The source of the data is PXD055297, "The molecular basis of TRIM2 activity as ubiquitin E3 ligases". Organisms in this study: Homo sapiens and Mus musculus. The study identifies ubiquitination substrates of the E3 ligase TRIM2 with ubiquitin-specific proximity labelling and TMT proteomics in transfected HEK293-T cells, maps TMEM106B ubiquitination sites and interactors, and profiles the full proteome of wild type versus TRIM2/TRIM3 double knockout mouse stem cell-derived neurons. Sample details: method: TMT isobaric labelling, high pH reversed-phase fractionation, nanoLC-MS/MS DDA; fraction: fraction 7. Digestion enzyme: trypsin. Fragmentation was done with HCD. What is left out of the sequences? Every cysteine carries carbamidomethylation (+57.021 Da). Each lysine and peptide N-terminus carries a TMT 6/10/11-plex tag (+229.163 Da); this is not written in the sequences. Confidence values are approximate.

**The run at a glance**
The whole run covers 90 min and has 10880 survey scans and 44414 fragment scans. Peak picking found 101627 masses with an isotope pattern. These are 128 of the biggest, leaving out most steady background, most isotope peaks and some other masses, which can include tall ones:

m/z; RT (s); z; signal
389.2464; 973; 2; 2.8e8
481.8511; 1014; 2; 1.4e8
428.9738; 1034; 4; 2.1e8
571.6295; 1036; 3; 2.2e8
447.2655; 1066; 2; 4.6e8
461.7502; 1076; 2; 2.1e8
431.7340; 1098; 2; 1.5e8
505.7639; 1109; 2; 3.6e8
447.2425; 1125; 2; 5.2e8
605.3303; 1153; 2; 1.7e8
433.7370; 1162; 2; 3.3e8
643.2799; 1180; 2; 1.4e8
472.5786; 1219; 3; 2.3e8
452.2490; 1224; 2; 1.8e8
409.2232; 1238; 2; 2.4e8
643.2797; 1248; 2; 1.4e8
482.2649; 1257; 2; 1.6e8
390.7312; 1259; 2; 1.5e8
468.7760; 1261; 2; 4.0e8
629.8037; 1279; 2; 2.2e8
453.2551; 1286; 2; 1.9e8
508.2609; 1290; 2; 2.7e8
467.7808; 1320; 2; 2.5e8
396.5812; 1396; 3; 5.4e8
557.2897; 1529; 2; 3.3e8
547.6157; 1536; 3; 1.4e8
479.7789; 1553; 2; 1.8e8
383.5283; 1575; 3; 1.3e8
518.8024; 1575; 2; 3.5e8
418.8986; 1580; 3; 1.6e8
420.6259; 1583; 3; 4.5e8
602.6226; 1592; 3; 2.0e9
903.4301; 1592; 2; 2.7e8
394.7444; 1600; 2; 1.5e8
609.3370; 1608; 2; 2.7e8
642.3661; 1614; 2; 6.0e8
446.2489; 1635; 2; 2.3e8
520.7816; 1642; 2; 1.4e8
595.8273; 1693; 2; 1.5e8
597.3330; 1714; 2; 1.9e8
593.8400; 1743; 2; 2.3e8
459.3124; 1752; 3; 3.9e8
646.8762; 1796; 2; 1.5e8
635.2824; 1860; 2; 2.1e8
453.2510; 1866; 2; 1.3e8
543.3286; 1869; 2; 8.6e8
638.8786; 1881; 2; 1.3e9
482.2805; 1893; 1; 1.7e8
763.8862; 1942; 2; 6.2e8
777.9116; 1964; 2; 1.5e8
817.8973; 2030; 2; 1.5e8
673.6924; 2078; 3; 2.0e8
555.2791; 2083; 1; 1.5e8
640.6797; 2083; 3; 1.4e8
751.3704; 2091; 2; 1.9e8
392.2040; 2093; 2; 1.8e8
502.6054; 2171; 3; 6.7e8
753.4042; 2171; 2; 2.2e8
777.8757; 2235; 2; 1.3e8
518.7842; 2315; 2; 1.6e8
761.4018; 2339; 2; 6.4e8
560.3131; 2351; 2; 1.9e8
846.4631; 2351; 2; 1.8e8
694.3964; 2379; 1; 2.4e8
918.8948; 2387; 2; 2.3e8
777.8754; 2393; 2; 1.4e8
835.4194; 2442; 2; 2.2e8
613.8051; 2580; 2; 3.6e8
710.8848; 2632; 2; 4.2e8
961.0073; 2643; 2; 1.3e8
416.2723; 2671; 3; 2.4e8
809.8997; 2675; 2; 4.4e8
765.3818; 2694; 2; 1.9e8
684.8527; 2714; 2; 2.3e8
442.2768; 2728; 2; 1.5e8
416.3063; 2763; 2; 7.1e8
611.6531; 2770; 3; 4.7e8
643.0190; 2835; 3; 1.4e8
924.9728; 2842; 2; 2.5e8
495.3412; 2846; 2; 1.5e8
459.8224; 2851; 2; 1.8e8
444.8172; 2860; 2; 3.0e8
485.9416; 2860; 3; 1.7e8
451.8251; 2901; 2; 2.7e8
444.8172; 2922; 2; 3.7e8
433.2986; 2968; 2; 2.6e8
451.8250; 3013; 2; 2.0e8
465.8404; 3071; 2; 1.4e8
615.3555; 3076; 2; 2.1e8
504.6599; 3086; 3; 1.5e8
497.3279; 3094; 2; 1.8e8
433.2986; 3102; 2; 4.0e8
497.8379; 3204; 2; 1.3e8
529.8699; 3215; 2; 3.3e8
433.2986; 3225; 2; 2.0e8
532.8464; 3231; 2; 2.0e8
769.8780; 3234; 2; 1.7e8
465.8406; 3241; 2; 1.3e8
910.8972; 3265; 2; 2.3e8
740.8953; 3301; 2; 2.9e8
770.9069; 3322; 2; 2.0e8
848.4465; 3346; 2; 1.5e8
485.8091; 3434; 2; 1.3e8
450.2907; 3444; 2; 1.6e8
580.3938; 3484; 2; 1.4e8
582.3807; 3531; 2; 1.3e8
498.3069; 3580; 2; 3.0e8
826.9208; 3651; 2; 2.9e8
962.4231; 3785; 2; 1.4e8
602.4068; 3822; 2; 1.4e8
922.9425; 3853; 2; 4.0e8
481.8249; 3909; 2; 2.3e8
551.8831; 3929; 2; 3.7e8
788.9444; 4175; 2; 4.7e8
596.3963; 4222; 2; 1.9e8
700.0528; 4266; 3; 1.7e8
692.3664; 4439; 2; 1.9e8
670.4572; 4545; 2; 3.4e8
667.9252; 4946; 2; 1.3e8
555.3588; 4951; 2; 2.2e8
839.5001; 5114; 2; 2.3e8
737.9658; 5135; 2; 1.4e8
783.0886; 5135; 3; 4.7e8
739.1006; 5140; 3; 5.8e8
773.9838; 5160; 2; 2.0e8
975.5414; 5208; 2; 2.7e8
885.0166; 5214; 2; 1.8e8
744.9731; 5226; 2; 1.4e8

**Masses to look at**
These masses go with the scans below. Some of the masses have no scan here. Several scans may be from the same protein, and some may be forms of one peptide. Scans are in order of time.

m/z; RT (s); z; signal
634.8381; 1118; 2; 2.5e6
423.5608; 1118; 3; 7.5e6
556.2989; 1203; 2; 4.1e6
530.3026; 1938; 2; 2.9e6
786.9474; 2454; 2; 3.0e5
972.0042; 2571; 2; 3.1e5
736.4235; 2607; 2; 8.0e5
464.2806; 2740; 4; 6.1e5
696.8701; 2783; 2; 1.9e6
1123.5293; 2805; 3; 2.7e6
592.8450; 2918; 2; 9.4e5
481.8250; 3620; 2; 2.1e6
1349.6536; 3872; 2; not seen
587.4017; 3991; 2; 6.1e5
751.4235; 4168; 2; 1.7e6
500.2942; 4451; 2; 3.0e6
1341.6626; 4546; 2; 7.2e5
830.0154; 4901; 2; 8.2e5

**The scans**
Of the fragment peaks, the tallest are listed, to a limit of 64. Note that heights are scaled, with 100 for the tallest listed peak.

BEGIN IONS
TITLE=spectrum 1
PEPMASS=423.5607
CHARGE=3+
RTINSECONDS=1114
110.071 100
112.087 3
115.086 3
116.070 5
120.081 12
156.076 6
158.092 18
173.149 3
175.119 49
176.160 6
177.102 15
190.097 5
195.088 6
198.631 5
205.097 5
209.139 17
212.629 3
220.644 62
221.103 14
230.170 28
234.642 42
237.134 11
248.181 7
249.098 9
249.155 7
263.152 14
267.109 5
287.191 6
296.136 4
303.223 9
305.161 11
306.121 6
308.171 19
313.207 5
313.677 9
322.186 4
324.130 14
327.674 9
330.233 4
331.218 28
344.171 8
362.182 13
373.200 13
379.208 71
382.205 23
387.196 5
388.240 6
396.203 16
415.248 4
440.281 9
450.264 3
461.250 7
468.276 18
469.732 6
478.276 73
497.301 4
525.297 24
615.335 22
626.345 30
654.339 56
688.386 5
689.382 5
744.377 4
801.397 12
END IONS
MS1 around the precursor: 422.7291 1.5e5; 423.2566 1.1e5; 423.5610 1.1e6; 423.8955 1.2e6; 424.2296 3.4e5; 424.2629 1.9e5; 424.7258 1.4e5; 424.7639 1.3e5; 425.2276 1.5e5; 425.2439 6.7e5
Top hit: THGEHVGFR
Conf.: 0.99
Alternatives: none found
From: Protein O-glucosyltransferase 2 (Poglut2, Q9JHP7)
Peak identities: 110.07 (imm H), 112.09 (imm R-17), 120.08 (imm F), 158.09 (y1-17), 175.12 (y1), 177.10 (int(GF-28)), 195.09 (int(HG)), 205.10 (int(GF)), 209.14 (int(HV-28)), 230.17 (whole tag), 234.64 (b2^2+), 237.13 (int(HV)), 249.10 (int(EH-18)), 263.15 (b3^2+), 267.11 (int(EH)), 303.22 (a1), 305.16 (y2-17), 306.12 (int(HGE-18)), 308.17 (y5^2+), 322.19 (y2), 324.13 (int(HGE)), 327.67 (b4^2+), 331.22 (b1), 362.18 (y3-17), 379.21 (y3), 387.20 (b5-18^2+), 396.20 (b5^2+), 440.28 (a2), 450.26 (b2-18), 461.25 (y4-17), 468.28 (b2), 469.73 (y8^2+), 478.28 (y4), 497.30 (a3), 525.30 (b3), 615.34 (y5), 626.35 (a4), 654.34 (b4), 744.38 (y6), 801.40 (y7)

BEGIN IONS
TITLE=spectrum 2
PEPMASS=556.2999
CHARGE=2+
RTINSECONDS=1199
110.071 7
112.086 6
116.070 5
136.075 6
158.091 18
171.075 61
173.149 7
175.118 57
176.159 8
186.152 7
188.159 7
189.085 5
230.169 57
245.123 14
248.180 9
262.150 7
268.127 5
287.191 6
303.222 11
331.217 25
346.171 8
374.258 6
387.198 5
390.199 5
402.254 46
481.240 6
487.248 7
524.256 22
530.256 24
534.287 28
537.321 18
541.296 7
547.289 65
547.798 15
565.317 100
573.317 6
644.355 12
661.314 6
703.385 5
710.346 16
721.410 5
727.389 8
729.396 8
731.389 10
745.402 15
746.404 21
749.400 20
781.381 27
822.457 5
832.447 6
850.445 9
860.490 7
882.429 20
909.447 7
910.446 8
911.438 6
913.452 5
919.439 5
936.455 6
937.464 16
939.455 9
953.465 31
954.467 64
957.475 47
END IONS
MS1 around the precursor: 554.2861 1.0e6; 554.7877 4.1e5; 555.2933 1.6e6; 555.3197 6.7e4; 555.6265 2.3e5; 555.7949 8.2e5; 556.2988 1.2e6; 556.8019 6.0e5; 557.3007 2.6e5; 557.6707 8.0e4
Top hit: TAYPSTSR
Conf.: 0.99
Alternatives: none found
From: Paternally-expressed gene 3 protein (Peg3, Q3URU2)
Peak identities: 112.09 (imm R-17), 136.08 (imm Y), 158.09 (y1-17), 171.08 (int(ST-18)), 175.12 (y1), 189.09 (int(ST)), 230.17 (whole tag), 245.12 (y2-17), 262.15 (y2), 303.22 (a1), 331.22 (b1), 346.17 (y3-17), 374.26 (a2), 402.25 (b2), 530.26 (y5-17), 537.32 (a3), 547.29 (y5), 565.32 (b3), 644.36 (b4-18), 710.35 (y6), 721.41 (a5), 731.39 (b5-18), 749.40 (b5), 781.38 (y7), 822.46 (a6), 832.45 (b6-18), 850.45 (b6)

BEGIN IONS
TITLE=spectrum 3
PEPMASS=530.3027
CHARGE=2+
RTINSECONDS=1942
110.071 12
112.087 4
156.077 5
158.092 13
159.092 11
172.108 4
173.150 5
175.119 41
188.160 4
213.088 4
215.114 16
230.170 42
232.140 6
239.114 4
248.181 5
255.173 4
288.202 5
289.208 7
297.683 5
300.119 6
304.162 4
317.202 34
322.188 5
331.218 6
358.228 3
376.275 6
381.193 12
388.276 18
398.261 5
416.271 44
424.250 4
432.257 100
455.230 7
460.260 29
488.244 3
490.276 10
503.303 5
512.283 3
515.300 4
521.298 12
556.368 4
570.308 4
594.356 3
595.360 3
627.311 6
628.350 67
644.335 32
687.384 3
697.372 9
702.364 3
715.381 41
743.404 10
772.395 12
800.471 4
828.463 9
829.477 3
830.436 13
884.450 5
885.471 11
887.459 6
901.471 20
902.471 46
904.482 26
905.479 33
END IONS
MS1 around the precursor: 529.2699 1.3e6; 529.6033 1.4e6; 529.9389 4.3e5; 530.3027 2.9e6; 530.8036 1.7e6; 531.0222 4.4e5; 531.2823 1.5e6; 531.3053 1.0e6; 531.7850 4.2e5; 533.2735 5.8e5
Top hit: SVPDSIGR
Conf.: 0.99
Alternatives: none found
From: M-phase phosphoprotein 8 (Mphosph8, Q3TYA6)
Peak identities: 112.09 (imm R-17), 158.09 (y1-17), 175.12 (y1), 213.09 (int(PD)), 215.11 (y2-17), 230.17 (whole tag), 232.14 (y2), 289.21 (a1), 300.12 (int(PDS)), 317.20 (b1), 388.28 (a2), 398.26 (b2-18), 416.27 (b2), 432.26 (y4), 521.30 (p-18^2+), 627.31 (y6-17), 628.35 (b4), 644.34 (y6), 687.38 (a5), 697.37 (b5-18), 715.38 (b5), 743.40 (y7), 800.47 (a6), 828.46 (b6)

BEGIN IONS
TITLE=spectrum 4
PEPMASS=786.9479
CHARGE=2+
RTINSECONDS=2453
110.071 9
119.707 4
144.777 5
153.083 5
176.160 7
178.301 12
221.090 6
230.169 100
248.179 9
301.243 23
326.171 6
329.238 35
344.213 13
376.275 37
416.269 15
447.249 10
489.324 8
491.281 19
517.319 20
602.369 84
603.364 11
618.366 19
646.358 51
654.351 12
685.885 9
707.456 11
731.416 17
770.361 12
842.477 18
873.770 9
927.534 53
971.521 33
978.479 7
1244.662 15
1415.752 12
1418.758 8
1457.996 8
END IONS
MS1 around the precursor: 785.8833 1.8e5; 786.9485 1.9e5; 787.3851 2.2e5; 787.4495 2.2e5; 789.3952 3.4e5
Top hit: VSTEPVEPEK
Conf.: 0.99
Alternatives: none found
From: Microtubule cross-linking factor 2 (Mtcl2, E1U8D0)
Peak identities: 230.17 (whole tag), 301.24 (a1), 326.17 (int(EPV)), 329.24 (b1), 376.28 (y1), 416.27 (b2), 489.32 (a3), 517.32 (b3), 602.37 (y3), 618.37 (a4), 646.36 (b4), 731.42 (y4), 842.48 (b6), 927.53 (y6), 971.52 (b7), 1244.66 (y9)

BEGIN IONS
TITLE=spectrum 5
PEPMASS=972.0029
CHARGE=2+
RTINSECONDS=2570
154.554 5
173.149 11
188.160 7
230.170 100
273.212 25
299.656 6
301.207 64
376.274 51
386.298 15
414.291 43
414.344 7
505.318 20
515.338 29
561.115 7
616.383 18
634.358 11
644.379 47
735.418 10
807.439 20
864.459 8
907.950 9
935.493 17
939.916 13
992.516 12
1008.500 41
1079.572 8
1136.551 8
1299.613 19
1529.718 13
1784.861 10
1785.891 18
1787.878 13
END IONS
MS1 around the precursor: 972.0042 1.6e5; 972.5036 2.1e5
Top hit: ALTEYQGSETEEK
Conf.: 0.99
Alternatives: none found
From: Paternally-expressed gene 3 protein (Peg3, Q3URU2)
Peak identities: 230.17 (whole tag), 273.21 (a1), 301.21 (b1), 376.27 (y1), 386.30 (a2), 414.29 (b2), 505.32 (y2), 515.34 (b3), 616.38 (a4), 634.36 (y3), 644.38 (b4), 735.42 (y4), 807.44 (b5), 864.46 (y5), 935.49 (b6), 992.52 (b7), 1008.50 (y7), 1079.57 (b8), 1136.55 (y8), 1299.61 (y9), 1529.72 (y11)

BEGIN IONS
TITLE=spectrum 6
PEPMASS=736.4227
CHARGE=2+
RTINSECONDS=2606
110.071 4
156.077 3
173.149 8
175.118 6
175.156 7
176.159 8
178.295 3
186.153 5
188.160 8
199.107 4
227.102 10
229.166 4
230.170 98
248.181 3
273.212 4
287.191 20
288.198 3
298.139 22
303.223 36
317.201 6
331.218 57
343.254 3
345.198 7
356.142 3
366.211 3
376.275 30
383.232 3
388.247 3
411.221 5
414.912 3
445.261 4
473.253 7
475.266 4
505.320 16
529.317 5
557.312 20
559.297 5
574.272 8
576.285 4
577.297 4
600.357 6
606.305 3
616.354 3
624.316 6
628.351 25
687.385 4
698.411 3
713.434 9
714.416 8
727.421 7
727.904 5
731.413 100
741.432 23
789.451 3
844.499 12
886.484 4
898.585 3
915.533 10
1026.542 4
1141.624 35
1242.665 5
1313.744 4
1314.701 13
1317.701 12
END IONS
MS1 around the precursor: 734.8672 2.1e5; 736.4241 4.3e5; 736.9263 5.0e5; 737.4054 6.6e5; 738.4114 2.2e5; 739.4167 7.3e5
Top hit: TPEALPEEK
Conf.: 0.98
Alternatives: none found
From: Zinc finger C3H1 domain-containing protein (ZFC3H1, O60293, Homo sapiens)
Peak identities: 199.11 (int(PE-28)), 227.10 (int(PE)), 230.17 (whole tag), 298.14 (int(PEA)), 303.22 (a1), 331.22 (b1), 356.14 (int(PEE)), 366.21 (y4^2+), 376.28 (y1), 411.22 (int(PEAL)), 505.32 (y2), 529.32 (a3), 557.31 (b3), 600.36 (a4), 616.35 (y3-18), 628.35 (b4), 713.43 (a5), 727.42 (p-18^2+), 727.90 (p-17^2+), 731.41 (y4), 741.43 (b5), 844.50 (y5), 915.53 (y6), 1141.62 (y8)

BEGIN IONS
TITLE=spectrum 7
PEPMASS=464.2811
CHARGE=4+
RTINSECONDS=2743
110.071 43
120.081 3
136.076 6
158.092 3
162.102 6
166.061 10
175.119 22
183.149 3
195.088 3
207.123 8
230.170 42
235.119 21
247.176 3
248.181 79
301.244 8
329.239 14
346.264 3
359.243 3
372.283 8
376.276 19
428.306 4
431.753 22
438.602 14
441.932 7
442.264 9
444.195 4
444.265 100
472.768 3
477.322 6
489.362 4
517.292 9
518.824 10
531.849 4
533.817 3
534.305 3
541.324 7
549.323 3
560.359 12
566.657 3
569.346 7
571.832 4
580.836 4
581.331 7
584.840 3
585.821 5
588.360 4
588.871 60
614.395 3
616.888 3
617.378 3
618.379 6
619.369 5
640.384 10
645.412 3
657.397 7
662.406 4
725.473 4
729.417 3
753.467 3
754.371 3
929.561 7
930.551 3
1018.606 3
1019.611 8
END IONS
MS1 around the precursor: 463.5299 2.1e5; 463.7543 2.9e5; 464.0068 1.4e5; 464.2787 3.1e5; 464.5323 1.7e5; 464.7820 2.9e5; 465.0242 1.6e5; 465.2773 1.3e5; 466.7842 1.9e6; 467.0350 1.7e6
Top hit: unassigned

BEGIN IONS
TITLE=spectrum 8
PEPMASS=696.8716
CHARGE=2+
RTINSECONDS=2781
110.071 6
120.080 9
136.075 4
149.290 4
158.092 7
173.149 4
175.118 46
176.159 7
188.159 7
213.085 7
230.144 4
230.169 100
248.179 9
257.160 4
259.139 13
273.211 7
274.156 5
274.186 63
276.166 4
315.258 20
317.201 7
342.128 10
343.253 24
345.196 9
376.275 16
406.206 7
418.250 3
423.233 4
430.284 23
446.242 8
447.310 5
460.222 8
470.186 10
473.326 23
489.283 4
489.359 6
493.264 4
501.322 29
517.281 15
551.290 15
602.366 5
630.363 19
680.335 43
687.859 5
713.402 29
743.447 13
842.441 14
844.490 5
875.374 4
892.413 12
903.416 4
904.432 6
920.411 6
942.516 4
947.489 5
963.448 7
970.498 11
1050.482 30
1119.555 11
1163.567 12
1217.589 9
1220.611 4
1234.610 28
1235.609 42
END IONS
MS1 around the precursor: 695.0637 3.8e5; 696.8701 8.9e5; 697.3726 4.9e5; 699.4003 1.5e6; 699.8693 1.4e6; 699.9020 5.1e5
Top hit: ISAPDEQFTR
Conf.: 0.99
Alternatives: none found
From: Protein O-glucosyltransferase 2 (Poglut2, Q9JHP7)
Peak identities: 120.08 (imm F), 158.09 (y1-17), 175.12 (y1), 213.09 (int(PD)), 230.17 (whole tag), 259.14 (y2-17), 276.17 (y2), 315.26 (a1), 342.13 (int(PDE)), 343.25 (b1), 406.21 (y3-17), 423.23 (y3), 430.28 (b2), 470.19 (int(PDEQ)), 473.33 (a3), 501.32 (b3), 551.29 (y4), 680.34 (y5), 687.86 (p-18^2+), 713.40 (b5), 842.44 (b6), 892.41 (y7), 963.45 (y8), 970.50 (b7), 1050.48 (y9)

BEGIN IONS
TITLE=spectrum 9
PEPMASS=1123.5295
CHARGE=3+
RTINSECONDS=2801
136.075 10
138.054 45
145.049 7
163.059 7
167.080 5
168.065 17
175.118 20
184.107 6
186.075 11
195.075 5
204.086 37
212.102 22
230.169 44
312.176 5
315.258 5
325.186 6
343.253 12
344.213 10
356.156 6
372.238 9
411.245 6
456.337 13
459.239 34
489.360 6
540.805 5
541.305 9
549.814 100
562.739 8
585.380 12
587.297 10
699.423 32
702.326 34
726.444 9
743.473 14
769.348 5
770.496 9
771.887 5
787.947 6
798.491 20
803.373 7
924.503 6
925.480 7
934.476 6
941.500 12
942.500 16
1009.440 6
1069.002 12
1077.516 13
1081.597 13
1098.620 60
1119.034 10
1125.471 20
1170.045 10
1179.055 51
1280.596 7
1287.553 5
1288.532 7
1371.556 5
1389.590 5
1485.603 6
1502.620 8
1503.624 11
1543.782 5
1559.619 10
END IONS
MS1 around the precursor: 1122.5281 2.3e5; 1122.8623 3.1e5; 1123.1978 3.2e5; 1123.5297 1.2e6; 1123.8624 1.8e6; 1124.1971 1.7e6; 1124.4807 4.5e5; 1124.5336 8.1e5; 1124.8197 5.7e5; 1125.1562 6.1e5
Top hit: unassigned

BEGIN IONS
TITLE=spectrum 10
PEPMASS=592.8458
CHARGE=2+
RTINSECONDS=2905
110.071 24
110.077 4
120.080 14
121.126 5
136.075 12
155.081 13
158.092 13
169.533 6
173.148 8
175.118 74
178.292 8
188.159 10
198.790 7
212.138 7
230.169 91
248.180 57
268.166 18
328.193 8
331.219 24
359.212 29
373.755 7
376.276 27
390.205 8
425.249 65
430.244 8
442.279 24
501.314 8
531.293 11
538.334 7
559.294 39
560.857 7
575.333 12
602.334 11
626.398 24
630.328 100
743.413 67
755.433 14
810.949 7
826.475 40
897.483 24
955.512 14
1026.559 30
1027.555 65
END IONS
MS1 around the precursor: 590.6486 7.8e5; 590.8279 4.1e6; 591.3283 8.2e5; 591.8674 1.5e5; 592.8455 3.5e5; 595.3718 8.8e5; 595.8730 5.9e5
Top hit: EAEALPGLR
Conf.: 0.99
Alternatives: none found
From: Microtubule cross-linking factor 2 (Mtcl2, E1U8D0)
Peak identities: 155.08 (int(PG)), 158.09 (y1-17), 175.12 (y1), 230.17 (whole tag), 268.17 (int(LPG)), 328.19 (y3-17), 331.22 (a1), 359.21 (b1), 425.25 (y4-17), 430.24 (b2), 442.28 (y4), 531.29 (a3), 538.33 (y5-17), 559.29 (b3), 602.33 (a4), 626.40 (y6), 630.33 (b4), 743.41 (b5), 755.43 (y7), 826.48 (y8), 897.48 (b7)

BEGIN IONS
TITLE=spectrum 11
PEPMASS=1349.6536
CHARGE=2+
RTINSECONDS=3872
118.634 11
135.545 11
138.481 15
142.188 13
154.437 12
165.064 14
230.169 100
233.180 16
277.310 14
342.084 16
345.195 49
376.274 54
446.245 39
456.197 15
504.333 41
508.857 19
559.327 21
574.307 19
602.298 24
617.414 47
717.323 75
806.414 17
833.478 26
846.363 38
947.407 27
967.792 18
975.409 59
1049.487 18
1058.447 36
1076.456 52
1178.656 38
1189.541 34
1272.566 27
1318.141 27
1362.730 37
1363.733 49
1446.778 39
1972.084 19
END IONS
Top hit: DQEDEETIM(+15.99)PSPTFSELQK
Conf.: 0.90
Alternatives: none found
From: Paternally-expressed gene 3 protein (Peg3, Q3URU2)
Peak identities: 230.17 (whole tag), 345.20 (b1), 376.27 (y1), 504.33 (y2), 574.31 (a3), 602.30 (b3), 617.41 (y3), 717.32 (b4), 833.48 (y5), 846.36 (b5), 947.41 (a6), 975.41 (b6), 1058.45 (b7-18), 1076.46 (b7), 1178.66 (y8), 1189.54 (b8), 1272.57 (b9-64), 1362.73 (y10), 1363.73 (y10 M+1)

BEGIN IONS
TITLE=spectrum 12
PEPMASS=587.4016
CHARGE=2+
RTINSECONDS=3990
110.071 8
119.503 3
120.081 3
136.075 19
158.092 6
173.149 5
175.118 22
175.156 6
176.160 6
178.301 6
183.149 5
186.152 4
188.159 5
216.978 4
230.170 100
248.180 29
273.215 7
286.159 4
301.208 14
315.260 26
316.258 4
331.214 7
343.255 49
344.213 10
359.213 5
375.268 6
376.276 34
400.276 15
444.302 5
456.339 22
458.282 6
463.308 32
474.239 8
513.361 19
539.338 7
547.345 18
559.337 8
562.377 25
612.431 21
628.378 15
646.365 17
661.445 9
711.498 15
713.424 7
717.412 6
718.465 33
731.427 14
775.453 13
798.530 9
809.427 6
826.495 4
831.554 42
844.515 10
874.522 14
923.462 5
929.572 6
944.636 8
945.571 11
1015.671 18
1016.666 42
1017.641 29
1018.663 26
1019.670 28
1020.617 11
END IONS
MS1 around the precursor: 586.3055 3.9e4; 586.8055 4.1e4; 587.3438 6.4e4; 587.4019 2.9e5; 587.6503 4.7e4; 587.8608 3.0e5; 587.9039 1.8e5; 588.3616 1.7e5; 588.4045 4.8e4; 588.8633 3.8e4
Top hit: LLGVVSK
Conf.: 0.99
Alternatives: none found
From: Insulin receptor (Insr, P15208)
Peak identities: 230.17 (whole tag), 315.26 (a1), 343.26 (b1), 376.28 (y1), 456.34 (b2), 463.31 (y2), 513.36 (b3), 562.38 (y3), 612.43 (b4), 661.45 (y4), 711.50 (b5), 718.47 (y5), 798.53 (b6), 831.55 (y6)

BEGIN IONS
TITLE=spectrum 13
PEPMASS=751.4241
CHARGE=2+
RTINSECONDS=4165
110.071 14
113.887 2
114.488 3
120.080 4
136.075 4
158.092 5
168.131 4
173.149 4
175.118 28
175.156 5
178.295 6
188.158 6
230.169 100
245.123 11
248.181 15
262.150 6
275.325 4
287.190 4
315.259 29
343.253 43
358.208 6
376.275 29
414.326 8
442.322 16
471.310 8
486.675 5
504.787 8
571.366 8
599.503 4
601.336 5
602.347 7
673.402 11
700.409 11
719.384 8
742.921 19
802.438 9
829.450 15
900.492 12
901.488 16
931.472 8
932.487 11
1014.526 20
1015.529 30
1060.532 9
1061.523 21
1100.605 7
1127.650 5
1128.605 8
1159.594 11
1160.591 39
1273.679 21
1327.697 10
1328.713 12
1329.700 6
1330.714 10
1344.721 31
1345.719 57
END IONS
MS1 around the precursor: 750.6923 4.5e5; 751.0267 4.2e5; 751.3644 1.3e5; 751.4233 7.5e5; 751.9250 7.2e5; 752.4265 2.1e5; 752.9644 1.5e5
Top hit: LVEEEANLLSR
Conf.: 0.99
Alternatives: none found
From: Microtubule cross-linking factor 2 (Mtcl2, E1U8D0)
Peak identities: 158.09 (y1-17), 175.12 (y1), 230.17 (whole tag), 245.12 (y2-17), 262.15 (y2), 315.26 (a1), 343.25 (b1), 358.21 (y3-17), 414.33 (a2), 442.32 (b2), 571.37 (b3), 673.40 (y6), 700.41 (b4), 742.92 (p-17^2+), 802.44 (y7), 829.45 (b5), 900.49 (b6), 931.47 (y8), 1014.53 (b7), 1060.53 (y9), 1159.59 (y10)

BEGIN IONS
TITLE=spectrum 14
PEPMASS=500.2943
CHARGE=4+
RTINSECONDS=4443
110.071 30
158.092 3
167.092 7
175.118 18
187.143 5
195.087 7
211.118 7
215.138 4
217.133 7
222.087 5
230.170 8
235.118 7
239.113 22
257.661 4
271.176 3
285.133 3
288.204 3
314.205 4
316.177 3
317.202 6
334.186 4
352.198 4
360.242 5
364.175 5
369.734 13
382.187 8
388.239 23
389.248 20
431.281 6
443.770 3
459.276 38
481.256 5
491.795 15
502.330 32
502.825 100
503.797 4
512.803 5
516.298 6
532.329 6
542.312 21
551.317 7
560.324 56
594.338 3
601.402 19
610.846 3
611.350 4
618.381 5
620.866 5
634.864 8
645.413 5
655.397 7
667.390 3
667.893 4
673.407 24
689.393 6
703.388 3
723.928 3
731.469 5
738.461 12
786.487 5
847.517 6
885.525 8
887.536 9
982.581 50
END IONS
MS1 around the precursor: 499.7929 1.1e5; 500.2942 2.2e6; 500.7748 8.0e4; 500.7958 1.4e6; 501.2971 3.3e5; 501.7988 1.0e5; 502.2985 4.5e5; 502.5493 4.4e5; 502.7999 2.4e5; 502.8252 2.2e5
Top hit: no peptide assigned

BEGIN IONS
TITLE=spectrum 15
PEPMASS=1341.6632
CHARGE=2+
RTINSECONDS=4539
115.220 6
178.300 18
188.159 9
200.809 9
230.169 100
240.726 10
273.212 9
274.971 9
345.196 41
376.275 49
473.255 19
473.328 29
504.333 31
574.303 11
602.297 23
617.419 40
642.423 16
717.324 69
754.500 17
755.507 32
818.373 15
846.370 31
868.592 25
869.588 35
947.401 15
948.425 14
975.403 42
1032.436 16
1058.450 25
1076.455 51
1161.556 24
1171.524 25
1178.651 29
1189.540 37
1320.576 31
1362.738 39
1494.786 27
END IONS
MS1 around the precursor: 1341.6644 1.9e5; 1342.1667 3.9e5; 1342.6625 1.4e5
Against scan 11, this peptide measures about 15.98 Da lighter. Recurring here: that scan's b6, b7, b8, y1, y2, y3, y8 and y10.
Top hit: DQEDEETIMPSPTFSELQK
Conf.: 0.99
Alternatives: none found
From: Paternally-expressed gene 3 protein (Peg3, Q3URU2)
Peak identities: 230.17 (whole tag), 345.20 (b1), 376.28 (y1), 473.26 (b2), 504.33 (y2), 574.30 (a3), 602.30 (b3), 617.42 (y3), 717.32 (b4), 818.37 (a5), 846.37 (b5), 975.40 (b6), 1058.45 (b7-18), 1076.46 (b7), 1171.52 (b8-18), 1178.65 (y8), 1189.54 (b8), 1320.58 (b9), 1362.74 (y10)

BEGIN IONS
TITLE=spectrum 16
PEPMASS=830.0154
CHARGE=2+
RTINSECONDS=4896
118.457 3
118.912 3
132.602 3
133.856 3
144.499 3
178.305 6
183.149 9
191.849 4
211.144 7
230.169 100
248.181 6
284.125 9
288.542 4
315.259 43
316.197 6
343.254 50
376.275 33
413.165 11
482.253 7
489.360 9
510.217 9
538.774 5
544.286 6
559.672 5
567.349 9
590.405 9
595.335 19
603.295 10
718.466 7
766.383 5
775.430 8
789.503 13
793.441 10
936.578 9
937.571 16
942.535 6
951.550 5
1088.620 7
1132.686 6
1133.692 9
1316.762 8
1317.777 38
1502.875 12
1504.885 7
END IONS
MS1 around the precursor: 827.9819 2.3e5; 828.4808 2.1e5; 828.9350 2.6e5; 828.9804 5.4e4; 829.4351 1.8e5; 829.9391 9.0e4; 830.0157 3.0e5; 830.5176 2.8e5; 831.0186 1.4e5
Top hit: LPSPVFAQTLK
Conf.: 0.99
Alternatives: none found
From: M-phase phosphoprotein 8 (Mphosph8, Q3TYA6)
Peak identities: 230.17 (whole tag), 315.26 (a1), 343.25 (b1), 376.28 (y1), 489.36 (y2), 590.41 (y3), 718.47 (y4), 789.50 (y5), 936.58 (y6), 1132.69 (y8), 1133.69 (y8 M+1)

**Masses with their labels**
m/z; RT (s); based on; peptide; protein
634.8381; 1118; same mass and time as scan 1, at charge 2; THGEHVGFR; Poglut2
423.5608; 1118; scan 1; THGEHVGFR; Poglut2
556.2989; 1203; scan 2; TAYPSTSR; Peg3
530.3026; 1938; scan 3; SVPDSIGR; Mphosph8
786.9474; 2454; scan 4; VSTEPVEPEK; Mtcl2
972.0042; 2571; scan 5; ALTEYQGSETEEK; Peg3
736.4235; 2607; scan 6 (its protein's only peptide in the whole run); TPEALPEEK; ZFC3H1 (rests on one peptide)
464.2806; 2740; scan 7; unknown; -
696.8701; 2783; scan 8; ISAPDEQFTR; Poglut2
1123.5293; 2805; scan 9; unknown; -
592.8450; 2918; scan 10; EAEALPGLR; Mtcl2
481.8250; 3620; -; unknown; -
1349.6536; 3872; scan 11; DQEDEETIM(+15.99)PSPTFSELQK; Peg3
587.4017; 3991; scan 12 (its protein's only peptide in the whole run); LLGVVSK; Insr (rests on one peptide)
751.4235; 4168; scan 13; LVEEEANLLSR; Mtcl2
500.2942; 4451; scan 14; unknown; -
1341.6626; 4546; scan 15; DQEDEETIMPSPTFSELQK; Peg3
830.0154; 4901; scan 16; LPSPVFAQTLK; Mphosph8

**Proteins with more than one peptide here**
- Scans 1 and 8: 2 peptides of Protein O-glucosyltransferase 2 (Poglut2, Q9JHP7). These scans cover residues 75-84 and 203-211 of its 502 residues.
- Scans 2, 5, 11 and 15: 3 peptides of Paternally-expressed gene 3 protein (Peg3, Q3URU2). These scans cover residues 156-163, 410-428 and 1252-1264 of its 1571 residues.
- Scans 3 and 16: 2 peptides of M-phase phosphoprotein 8 (Mphosph8, Q3TYA6). These scans cover residues 17-24 and 377-387 of its 858 residues.
- Scans 4, 10 and 13: 3 peptides of Microtubule cross-linking factor 2 (Mtcl2, E1U8D0). These scans cover residues 450-460, 645-653 and 1196-1205 of its 1654 residues.